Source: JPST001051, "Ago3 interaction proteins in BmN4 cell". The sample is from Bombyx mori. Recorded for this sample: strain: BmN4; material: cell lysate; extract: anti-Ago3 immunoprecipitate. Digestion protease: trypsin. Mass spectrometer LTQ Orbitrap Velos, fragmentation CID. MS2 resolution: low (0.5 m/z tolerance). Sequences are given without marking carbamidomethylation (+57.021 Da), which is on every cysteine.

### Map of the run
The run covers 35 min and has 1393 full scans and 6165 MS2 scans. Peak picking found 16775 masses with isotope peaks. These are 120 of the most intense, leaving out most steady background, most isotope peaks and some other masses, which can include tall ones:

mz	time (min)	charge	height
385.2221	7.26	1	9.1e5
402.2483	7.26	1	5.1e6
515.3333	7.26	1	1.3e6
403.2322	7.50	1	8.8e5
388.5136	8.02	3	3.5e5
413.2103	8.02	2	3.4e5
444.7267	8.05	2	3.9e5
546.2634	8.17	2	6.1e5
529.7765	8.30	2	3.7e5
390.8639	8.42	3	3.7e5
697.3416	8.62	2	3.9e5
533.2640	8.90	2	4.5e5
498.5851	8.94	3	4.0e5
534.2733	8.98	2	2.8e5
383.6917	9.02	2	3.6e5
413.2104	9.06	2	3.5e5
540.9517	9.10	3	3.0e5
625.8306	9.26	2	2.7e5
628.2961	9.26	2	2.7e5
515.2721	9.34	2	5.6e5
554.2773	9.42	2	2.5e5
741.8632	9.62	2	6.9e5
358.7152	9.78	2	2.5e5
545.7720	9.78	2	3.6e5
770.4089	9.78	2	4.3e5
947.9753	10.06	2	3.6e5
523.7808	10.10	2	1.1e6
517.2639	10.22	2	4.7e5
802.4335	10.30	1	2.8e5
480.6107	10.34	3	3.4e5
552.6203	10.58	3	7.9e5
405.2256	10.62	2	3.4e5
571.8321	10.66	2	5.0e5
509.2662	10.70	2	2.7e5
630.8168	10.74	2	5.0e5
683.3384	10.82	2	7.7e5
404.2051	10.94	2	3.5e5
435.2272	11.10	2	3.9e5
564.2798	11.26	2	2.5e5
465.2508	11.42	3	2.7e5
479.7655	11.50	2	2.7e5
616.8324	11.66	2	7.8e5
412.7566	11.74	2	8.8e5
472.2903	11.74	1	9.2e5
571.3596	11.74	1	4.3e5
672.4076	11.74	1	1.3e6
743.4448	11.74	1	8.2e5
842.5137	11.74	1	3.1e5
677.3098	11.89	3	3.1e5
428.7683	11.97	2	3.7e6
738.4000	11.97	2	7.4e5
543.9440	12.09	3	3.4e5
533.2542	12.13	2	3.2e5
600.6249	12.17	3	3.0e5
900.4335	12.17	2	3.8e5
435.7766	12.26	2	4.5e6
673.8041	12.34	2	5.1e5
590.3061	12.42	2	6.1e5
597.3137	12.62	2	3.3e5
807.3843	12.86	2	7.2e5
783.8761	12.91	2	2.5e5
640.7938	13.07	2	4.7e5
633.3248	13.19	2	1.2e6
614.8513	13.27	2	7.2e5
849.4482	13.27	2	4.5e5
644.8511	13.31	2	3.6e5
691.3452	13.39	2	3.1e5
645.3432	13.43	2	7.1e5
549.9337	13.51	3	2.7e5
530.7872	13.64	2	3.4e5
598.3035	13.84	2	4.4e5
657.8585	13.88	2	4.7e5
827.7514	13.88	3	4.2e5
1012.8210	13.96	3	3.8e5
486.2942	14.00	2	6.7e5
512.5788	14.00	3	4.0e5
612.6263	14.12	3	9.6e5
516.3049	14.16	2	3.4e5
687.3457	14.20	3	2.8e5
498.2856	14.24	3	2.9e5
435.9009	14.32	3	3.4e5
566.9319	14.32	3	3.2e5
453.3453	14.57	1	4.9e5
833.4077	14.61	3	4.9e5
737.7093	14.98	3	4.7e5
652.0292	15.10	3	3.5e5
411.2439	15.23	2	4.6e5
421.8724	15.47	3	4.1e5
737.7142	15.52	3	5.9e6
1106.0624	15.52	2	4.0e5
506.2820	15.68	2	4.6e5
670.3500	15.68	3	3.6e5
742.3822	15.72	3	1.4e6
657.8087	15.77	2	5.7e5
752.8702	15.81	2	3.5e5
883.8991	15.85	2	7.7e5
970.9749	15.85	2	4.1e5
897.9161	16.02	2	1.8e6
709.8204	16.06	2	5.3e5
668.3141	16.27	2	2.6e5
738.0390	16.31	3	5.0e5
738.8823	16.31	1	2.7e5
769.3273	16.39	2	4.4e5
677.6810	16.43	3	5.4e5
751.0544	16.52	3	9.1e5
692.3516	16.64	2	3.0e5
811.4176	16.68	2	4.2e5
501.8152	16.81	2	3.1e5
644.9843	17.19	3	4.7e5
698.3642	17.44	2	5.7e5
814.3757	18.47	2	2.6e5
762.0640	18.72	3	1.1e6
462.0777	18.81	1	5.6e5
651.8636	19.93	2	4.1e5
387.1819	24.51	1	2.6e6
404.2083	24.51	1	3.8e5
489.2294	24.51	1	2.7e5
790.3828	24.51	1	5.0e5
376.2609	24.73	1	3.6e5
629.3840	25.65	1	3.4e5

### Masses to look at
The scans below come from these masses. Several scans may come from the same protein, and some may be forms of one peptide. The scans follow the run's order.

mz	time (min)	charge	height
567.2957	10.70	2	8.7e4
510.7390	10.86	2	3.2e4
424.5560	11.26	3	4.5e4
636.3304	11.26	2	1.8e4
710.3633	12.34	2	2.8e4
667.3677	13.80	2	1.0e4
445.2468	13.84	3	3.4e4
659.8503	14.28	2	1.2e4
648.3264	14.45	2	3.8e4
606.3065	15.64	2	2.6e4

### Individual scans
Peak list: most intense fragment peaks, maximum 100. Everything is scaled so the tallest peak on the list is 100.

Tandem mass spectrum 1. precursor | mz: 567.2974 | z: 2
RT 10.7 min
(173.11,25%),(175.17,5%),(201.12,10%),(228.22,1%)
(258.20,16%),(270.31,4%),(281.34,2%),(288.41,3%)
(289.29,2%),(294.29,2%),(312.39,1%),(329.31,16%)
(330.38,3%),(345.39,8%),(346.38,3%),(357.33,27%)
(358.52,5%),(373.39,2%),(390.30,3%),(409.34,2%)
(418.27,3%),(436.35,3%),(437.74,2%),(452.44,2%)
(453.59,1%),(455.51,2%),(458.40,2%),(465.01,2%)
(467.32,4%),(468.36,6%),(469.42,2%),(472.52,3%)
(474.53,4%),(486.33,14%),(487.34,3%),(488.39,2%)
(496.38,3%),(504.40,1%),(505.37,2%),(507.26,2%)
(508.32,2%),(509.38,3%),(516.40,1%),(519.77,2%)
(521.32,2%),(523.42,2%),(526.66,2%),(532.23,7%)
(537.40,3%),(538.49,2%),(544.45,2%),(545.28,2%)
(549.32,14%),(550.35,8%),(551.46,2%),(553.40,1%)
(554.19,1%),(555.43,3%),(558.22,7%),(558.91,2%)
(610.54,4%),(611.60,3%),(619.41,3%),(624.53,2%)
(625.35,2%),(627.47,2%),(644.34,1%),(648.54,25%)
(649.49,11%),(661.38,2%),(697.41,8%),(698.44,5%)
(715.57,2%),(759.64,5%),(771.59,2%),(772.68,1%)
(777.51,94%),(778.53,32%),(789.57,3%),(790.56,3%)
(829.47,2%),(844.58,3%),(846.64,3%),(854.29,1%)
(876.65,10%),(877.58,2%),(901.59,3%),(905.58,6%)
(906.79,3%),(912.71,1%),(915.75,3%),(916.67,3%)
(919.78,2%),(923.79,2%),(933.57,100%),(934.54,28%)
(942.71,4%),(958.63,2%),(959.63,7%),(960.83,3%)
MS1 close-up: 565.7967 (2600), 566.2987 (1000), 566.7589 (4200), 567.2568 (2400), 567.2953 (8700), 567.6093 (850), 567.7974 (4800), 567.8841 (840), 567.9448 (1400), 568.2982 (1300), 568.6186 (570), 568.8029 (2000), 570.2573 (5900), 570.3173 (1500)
Assigned peaks:
- 175.17: y1
- 288.41: y2
- 345.39: y3
- 474.53: y4
- 648.54: y6
- 777.51: y7
- 876.65: y8
- 933.57: y9
- 201.12: b2
- 258.20: b3
- 357.33: b4
- 486.33: b5
- 789.57: b8
- 846.64: b9
- 959.63: b10
- 270.31: y2-H2O
- 544.45: y5-NH3
- 468.36: b5-H2O
- 555.43: b6-H2O
- 173.11: a2
- 329.31: a4
- 358.52: b4 isotope
- 469.42: b5-H2O isotope
- 487.34: b5 isotope
- 649.49: y6 isotope
- 778.53: y7 isotope
- 877.58: y8 isotope
- 934.54: y9 isotope
- 960.83: b10 isotope
Candidates:
  SIGVESSEGIR (confidence 0.99)
Source protein: Exonuclease domain-containing protein (A0A8R1WJG4)

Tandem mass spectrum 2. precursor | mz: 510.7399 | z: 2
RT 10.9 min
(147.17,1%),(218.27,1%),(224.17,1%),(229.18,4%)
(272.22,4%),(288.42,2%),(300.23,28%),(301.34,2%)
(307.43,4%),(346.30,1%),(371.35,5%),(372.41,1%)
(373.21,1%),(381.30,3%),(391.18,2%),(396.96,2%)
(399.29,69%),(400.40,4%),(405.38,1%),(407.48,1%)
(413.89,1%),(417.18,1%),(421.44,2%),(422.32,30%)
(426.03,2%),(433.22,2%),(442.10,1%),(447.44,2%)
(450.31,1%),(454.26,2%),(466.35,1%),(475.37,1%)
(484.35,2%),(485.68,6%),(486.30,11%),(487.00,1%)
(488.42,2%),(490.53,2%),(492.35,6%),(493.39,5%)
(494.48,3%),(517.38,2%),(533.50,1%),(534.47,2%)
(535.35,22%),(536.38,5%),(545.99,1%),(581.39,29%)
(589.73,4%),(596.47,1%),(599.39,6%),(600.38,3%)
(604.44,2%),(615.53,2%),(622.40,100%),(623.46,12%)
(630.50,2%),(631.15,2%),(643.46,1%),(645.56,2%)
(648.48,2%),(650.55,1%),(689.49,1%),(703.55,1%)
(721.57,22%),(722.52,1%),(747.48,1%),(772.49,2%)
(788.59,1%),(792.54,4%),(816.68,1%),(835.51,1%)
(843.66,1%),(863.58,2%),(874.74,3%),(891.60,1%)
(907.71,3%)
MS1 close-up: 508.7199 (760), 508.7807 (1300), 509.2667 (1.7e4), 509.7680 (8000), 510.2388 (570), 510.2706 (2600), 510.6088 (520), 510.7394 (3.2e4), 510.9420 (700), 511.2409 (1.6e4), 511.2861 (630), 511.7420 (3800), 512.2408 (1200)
Assigned peaks:
- 422.32: y3
- 535.35: y4
- 622.40: y5
- 721.57: y6
- 792.54: y7
- 396.96: y7++
- 229.18: b2
- 300.23: b3
- 399.29: b4
- 486.30: b5
- 599.39: b6
- 604.44: y5-H2O
- 381.30: b4-H2O
- 581.39: b6-H2O
- 272.22: a3
- 371.35: a4
- 400.40: b4 isotope
- 536.38: y4 isotope
- 600.38: b6 isotope
- 623.46: y5 isotope
- 722.52: y6 isotope
Candidates:
  [Acetyl]-ADAVSIDCK (confidence 0.99)
Source protein: Exonuclease domain-containing protein (A0A8R1WJG4)

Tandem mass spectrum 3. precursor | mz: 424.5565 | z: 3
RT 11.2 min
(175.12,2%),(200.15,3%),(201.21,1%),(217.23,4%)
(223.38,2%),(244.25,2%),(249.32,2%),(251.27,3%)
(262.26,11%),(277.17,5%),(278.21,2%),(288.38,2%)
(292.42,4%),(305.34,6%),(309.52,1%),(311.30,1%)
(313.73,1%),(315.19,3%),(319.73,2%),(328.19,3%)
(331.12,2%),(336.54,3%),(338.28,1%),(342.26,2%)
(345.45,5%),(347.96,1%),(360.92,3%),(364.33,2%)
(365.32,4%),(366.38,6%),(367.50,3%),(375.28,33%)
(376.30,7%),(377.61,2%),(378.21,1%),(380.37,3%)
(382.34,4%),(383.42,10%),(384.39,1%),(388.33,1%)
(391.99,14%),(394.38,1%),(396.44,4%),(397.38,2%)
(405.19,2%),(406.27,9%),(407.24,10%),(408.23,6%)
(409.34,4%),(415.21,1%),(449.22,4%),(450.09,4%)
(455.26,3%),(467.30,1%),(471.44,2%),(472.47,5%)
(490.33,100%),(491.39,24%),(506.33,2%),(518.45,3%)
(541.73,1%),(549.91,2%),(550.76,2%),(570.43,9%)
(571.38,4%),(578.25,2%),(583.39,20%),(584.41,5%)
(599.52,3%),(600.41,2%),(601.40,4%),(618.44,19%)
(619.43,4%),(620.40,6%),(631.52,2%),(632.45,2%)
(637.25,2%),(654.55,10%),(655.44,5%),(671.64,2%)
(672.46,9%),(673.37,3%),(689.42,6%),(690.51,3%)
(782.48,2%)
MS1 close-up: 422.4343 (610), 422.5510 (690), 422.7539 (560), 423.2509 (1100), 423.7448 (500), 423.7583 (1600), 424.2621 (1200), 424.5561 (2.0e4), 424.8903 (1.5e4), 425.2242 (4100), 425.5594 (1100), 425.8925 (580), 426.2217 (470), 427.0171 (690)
Assigned peaks:
- 175.12: y1
- 262.26: y2
- 375.28: y3
- 490.33: y4
- 618.44: y5
- 689.42: y6
- 455.26: b4
- 583.39: b5
- 654.55: b6
- 391.99: b7++
- 672.46: y6-NH3
- 376.30: y3 isotope
- 491.39: y4 isotope
- 584.41: b5 isotope
- 619.43: y5 isotope
- 655.44: b6 isotope
- 673.37: y6-NH3 isotope
- 690.51: y6 isotope
Candidates:
  FHGIQAQDLSR (confidence 0.99)
Source protein: Exonuclease domain-containing protein (A0A8R1WJG4)

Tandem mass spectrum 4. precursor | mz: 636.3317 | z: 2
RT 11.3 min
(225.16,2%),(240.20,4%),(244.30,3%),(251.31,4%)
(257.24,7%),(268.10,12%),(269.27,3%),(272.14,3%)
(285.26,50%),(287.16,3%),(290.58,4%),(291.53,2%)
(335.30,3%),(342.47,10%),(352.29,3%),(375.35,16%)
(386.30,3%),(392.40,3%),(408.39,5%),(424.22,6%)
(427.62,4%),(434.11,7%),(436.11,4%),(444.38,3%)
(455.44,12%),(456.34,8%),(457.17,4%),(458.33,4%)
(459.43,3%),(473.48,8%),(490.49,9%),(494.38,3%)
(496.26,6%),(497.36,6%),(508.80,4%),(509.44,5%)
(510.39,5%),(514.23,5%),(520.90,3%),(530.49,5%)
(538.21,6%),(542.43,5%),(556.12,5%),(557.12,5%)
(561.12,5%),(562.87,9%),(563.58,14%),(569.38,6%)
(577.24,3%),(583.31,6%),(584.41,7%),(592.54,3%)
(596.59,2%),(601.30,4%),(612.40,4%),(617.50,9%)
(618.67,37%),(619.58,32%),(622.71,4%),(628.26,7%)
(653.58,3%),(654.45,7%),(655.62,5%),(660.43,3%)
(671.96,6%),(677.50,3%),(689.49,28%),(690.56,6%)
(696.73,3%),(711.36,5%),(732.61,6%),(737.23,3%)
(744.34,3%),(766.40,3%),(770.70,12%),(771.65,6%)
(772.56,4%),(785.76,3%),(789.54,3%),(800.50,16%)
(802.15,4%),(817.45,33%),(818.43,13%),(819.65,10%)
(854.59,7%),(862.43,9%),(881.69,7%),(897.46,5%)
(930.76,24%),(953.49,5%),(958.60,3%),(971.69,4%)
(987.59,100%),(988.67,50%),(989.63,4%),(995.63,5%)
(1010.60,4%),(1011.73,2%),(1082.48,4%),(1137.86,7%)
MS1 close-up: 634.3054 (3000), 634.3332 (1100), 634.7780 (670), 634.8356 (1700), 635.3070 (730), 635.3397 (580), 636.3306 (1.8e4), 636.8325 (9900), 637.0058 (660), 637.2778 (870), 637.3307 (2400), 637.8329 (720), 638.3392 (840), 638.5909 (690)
The same neutral mass as scan 3, at another charge and at about the same time. Shared peaks include scan 3's b4, b5, b6, y3, y4, y5 and y6.
Assigned peaks:
- 375.35: y3
- 490.49: y4
- 618.67: y5
- 689.49: y6
- 817.45: y7
- 930.76: y8
- 987.59: y9
- 562.87: y10++
- 285.26: b2
- 342.47: b3
- 455.44: b4
- 583.31: b5
- 654.45: b6
- 897.46: b8
- 1010.60: b9
- 244.30: y2-H2O
- 800.50: y7-NH3
- 257.24: a2
- 690.56: y6 isotope
- 818.43: y7 isotope
- 988.67: y9 isotope
- 1011.73: b9 isotope
Candidates:
  FHGIQAQDLSR (confidence 0.99)
Source protein: Exonuclease domain-containing protein (A0A8R1WJG4)

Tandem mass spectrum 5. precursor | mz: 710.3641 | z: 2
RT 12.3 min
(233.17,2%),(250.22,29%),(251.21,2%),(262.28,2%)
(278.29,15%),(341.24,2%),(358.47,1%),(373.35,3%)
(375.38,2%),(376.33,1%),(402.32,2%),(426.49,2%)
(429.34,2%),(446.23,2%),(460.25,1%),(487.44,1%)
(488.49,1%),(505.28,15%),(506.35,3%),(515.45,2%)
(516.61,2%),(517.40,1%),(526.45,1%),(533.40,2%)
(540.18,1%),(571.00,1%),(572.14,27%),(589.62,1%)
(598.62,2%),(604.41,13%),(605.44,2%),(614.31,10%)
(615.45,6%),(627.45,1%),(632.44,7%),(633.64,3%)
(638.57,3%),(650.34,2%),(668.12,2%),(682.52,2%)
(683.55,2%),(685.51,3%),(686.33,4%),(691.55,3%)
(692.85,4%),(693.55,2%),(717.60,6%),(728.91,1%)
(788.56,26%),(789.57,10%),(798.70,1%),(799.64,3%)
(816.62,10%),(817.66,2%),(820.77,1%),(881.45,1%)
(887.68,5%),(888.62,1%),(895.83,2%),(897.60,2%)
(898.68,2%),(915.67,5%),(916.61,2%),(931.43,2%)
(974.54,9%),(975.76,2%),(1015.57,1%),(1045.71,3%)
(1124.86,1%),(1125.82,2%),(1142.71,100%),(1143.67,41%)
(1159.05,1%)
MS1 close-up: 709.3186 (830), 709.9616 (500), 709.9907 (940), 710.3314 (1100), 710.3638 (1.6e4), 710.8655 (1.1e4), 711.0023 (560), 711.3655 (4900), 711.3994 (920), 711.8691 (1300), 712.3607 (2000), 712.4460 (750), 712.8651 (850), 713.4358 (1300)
Assigned peaks:
- 262.28: y2
- 505.28: y4
- 604.41: y5
- 717.60: y6
- 788.56: y7
- 974.54: y9
- 1045.71: y10
- 1142.71: y11
- 572.14: y11++
- 278.29: b2
- 375.38: b3
- 446.23: b4
- 632.44: b6
- 816.62: b8
- 915.67: b9
- 373.35: y3-H2O
- 1125.82: y11-NH3
- 515.45: b5-H2O
- 614.31: b6-H2O
- 685.51: b7-H2O
- 799.64: b8-NH3
- 898.68: b9-NH3
- 250.22: a2
- 506.35: y4 isotope
- 605.44: y5 isotope
- 789.57: y7 isotope
- 817.66: b8 isotope
- 916.61: b9 isotope
- 1143.67: y11 isotope
Candidates:
  NYPASVAIVNEDK (confidence 0.99)
Source protein: Exonuclease domain-containing protein (A0A8R1WJG4)

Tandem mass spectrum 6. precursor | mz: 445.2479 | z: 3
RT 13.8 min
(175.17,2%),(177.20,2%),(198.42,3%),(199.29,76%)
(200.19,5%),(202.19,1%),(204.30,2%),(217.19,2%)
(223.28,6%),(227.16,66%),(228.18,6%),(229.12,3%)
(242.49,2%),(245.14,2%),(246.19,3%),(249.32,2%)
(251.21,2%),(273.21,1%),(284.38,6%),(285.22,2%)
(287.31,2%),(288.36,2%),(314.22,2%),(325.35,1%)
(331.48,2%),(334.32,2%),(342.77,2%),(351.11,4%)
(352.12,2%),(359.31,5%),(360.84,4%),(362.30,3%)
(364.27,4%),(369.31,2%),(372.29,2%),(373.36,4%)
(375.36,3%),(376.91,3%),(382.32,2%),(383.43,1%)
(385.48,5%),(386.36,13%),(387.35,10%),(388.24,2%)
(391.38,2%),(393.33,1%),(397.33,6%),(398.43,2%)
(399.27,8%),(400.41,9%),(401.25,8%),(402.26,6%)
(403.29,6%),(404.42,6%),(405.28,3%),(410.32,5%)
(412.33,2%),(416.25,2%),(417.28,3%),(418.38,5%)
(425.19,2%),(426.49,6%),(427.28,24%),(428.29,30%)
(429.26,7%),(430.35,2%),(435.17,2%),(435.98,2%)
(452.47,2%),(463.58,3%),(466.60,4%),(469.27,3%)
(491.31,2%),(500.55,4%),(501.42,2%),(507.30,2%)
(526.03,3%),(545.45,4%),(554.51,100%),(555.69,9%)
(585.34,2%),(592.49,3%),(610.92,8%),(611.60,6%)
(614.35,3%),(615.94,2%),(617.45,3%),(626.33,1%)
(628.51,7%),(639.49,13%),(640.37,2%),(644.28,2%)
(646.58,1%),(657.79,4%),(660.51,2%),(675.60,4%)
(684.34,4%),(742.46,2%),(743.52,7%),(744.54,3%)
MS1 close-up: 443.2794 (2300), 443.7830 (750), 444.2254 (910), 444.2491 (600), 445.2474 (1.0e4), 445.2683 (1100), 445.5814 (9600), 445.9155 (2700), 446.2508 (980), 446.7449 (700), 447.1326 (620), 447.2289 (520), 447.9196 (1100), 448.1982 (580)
Assigned peaks:
- 743.52: y6
- 554.51: y10++
- 227.16: b2
- 284.38: b3
- 397.33: b4
- 400.41: b8-H2O++
- 199.29: a2
- 744.54: y6 isotope
Candidates:
  LLGLGHPEDNIR (confidence 0.99)
Source protein: Exonuclease domain-containing protein (A0A8R1WJG4)

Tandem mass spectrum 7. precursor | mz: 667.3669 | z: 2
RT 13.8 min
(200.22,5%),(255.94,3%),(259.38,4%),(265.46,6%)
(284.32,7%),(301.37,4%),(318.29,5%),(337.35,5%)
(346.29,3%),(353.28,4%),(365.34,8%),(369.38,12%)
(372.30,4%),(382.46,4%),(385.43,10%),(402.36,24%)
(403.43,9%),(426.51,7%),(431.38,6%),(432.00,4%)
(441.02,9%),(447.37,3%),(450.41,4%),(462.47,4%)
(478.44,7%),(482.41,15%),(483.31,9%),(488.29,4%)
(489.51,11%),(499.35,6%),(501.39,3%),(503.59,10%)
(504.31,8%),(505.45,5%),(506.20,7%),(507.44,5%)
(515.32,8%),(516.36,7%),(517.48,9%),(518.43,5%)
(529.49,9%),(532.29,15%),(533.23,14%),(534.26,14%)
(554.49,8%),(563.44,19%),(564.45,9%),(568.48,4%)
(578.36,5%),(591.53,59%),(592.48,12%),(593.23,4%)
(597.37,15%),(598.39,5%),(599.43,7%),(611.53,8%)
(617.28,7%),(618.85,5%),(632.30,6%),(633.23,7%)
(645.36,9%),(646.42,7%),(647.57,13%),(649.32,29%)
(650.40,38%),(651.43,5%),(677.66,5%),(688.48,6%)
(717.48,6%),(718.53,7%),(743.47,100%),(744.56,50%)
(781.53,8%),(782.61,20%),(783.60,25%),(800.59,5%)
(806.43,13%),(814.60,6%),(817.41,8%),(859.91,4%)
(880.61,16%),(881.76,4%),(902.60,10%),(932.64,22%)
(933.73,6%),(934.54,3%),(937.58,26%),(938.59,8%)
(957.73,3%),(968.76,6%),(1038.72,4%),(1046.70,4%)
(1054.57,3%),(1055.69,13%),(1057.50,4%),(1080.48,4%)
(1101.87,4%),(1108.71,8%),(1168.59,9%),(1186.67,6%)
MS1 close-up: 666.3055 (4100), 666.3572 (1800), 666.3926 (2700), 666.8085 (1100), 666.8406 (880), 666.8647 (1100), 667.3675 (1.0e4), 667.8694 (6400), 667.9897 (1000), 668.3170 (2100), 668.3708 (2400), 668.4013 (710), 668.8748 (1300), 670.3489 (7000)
Same neutral mass as scan 6, in a different charge state and at about the same time. The peaks in common include scan 6's b3, y6 and y10++.
Assigned peaks:
- 402.36: y3
- 517.48: y4
- 646.42: y5
- 743.47: y6
- 372.30: y6++
- 880.61: y7
- 441.02: y7++
- 937.58: y8
- 554.49: y10++
- 284.32: b3
- 591.53: b6
- 688.48: b7
- 932.64: b9
- 1046.70: b10
- 385.43: y3-NH3
- 499.35: y4-H2O
- 369.38: a4
- 426.51: a5
- 403.43: y3 isotope
- 592.48: b6 isotope
- 744.56: y6 isotope
- 881.76: y7 isotope
- 933.73: b9 isotope
- 938.59: y8 isotope
Candidates:
  LLGLGHPEDNIR (confidence 0.99)
Source protein: Exonuclease domain-containing protein (A0A8R1WJG4)

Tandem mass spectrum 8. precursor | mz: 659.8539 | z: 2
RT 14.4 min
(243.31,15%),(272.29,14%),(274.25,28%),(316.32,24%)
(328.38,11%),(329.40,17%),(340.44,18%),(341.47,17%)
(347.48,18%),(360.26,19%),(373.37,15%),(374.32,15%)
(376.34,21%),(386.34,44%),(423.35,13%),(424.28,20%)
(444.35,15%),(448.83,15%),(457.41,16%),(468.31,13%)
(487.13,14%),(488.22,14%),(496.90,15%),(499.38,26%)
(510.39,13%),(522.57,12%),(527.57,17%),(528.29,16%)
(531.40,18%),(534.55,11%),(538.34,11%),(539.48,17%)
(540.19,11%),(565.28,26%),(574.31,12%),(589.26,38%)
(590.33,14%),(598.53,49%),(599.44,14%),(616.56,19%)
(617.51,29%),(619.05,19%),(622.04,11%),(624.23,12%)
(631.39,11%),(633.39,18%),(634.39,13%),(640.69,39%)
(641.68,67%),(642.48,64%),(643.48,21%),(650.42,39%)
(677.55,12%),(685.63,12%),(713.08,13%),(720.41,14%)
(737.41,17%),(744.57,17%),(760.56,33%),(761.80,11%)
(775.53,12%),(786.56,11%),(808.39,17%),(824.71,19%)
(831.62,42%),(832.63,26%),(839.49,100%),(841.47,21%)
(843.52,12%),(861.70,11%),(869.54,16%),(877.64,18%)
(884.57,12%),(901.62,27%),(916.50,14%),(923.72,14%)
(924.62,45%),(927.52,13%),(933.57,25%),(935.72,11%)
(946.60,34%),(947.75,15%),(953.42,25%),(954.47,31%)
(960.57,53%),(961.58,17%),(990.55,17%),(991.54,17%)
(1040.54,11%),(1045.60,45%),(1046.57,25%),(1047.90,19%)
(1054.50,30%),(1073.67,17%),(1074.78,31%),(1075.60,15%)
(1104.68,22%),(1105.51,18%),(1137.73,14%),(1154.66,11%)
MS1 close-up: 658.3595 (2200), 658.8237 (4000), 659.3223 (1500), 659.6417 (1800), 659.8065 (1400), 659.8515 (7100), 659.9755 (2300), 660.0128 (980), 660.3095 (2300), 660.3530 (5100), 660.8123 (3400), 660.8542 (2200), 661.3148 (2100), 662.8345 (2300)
Assigned peaks:
- 272.29: y2
- 386.34: y3
- 499.38: y4
- 598.53: y5
- 946.60: y8
- 1045.60: y9
- 274.25: b2
- 373.37: b3
- 650.42: b5
- 933.57: b8
- 633.39: b5-NH3
- 599.44: y5 isotope
- 947.75: y8 isotope
- 1046.57: y9 isotope
Candidates:
  ICVYNAVINPR (confidence 0.90)
Source protein: Exonuclease domain-containing protein (A0A8R1WJG4)

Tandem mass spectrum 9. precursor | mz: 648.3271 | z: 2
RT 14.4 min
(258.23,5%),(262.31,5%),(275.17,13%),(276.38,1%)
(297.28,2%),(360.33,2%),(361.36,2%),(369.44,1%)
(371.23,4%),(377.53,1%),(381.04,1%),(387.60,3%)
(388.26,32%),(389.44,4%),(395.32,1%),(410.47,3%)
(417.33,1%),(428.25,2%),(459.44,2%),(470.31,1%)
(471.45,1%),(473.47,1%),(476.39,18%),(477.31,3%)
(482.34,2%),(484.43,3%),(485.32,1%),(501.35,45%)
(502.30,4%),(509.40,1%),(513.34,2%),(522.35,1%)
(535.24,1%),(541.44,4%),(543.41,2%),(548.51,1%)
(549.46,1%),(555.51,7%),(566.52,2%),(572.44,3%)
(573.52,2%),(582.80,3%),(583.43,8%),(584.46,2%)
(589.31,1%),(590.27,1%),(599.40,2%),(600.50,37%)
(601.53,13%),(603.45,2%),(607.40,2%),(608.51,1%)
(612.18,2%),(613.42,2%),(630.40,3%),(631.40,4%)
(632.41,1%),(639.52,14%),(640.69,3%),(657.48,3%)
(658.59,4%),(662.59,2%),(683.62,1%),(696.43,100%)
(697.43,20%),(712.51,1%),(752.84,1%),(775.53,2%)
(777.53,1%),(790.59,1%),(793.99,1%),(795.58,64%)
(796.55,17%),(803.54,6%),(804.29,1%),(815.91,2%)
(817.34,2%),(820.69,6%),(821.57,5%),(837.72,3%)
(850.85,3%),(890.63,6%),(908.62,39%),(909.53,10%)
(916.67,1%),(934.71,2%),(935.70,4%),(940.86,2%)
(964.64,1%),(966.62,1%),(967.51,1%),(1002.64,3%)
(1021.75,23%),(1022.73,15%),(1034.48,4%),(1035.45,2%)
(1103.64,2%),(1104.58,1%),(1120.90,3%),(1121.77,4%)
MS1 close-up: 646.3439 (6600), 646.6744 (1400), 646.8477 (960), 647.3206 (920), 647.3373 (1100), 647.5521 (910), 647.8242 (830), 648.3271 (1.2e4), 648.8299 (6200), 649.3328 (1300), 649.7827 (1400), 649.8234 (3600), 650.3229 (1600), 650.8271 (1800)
Assigned peaks:
- 262.31: y2
- 361.36: y3
- 476.39: y4
- 696.43: y6
- 795.58: y7
- 908.62: y8
- 1021.75: y9
- 275.17: b2
- 388.26: b3
- 501.35: b4
- 600.50: b5
- 657.48: b6
- 820.69: b7
- 935.70: b8
- 1121.77: b10
- 890.63: y8-H2O
- 258.23: b2-NH3
- 371.23: b3-NH3
- 484.43: b4-NH3
- 583.43: b5-NH3
- 803.54: b7-NH3
- 1103.64: b10-H2O
- 360.33: a3
- 572.44: a5
- 389.44: b3 isotope
- 477.31: y4 isotope
- 485.32: b4-NH3 isotope
- 502.30: b4 isotope
- 584.46: b5-NH3 isotope
- 601.53: b5 isotope
- 697.43: y6 isotope
- 796.55: y7 isotope
- 909.53: y8 isotope
- 1022.73: y9 isotope
Candidates:
  NCLLVGYDVSR (confidence 0.99)
Source protein: Exonuclease domain-containing protein (A0A8R1WJG4)

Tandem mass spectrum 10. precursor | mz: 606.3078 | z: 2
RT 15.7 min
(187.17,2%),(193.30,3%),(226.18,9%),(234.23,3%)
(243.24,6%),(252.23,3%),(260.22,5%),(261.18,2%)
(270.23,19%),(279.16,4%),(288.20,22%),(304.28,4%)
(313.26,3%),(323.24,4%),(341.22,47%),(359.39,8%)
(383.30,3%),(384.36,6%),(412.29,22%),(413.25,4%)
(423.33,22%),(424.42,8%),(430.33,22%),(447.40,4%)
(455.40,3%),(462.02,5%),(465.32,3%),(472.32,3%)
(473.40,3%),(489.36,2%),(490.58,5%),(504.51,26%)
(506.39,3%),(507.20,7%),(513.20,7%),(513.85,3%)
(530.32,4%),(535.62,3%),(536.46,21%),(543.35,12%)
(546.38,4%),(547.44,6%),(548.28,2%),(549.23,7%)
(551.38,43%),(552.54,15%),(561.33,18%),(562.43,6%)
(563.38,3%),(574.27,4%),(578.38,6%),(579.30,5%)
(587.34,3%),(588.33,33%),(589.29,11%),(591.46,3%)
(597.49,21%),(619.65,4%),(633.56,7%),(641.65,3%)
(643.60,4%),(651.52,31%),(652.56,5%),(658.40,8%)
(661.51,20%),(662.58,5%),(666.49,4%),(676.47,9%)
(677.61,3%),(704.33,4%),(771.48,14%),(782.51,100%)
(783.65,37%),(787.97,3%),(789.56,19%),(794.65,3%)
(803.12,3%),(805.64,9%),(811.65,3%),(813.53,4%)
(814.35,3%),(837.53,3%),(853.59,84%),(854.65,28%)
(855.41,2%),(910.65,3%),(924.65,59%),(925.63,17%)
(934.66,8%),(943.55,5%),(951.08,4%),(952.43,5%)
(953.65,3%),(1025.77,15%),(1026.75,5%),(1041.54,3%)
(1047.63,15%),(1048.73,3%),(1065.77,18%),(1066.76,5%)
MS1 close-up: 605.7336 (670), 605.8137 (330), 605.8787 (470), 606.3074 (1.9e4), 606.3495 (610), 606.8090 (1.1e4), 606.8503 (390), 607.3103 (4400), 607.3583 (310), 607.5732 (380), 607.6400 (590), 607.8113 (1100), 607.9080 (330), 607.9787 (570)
Assigned peaks:
- 423.33: y3
- 536.46: y4
- 651.52: y5
- 782.51: y6
- 853.59: y7
- 924.65: y8
- 1025.77: y9
- 187.17: b2
- 288.20: b3
- 359.39: b4
- 430.33: b5
- 561.33: b6
- 676.47: b7
- 789.56: b8
- 633.56: y5-H2O
- 504.51: y9-H2O++
- 270.23: b3-H2O
- 341.22: b4-H2O
- 412.29: b5-H2O
- 543.35: b6-H2O
- 658.40: b7-H2O
- 771.48: b8-H2O
- 1047.63: b10-H2O
- 597.49: precursor-H2O++
- 413.25: b5-H2O isotope
- 424.42: y3 isotope
- 562.43: b6 isotope
- 652.56: y5 isotope
- 677.61: b7 isotope
- 783.65: y6 isotope
- 854.65: y7 isotope
- 925.63: y8 isotope
- 1026.75: y9 isotope
- 1048.73: b10-H2O isotope
Candidates:
  DATAAMDLYLK (confidence 0.99)
Source protein: Exonuclease domain-containing protein (A0A8R1WJG4)

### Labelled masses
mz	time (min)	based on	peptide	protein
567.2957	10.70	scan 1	SIGVESSEGIR	Exonuclease domain-containing protein (A0A8R1WJG4)
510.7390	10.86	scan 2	[Acetyl]-ADAVSIDCK	Exonuclease domain-containing protein (A0A8R1WJG4)
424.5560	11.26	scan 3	FHGIQAQDLSR	Exonuclease domain-containing protein (A0A8R1WJG4)
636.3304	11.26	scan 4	FHGIQAQDLSR	Exonuclease domain-containing protein (A0A8R1WJG4)
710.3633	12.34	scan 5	NYPASVAIVNEDK	Exonuclease domain-containing protein (A0A8R1WJG4)
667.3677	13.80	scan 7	LLGLGHPEDNIR	Exonuclease domain-containing protein (A0A8R1WJG4)
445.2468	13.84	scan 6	LLGLGHPEDNIR	Exonuclease domain-containing protein (A0A8R1WJG4)
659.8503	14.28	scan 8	ICVYNAVINPR	Exonuclease domain-containing protein (A0A8R1WJG4)
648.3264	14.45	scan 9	NCLLVGYDVSR	Exonuclease domain-containing protein (A0A8R1WJG4)
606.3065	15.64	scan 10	DATAAMDLYLK	Exonuclease domain-containing protein (A0A8R1WJG4)

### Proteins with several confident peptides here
- Scans 1, 2, 3, 4, 5, 6, 7, 8, 9 and 10: 8 peptides of Exonuclease domain-containing protein (A0A8R1WJG4). These scans cover residues 2-45, 56-66, 83-93, 97-108 and 147-157 of its 183 residues.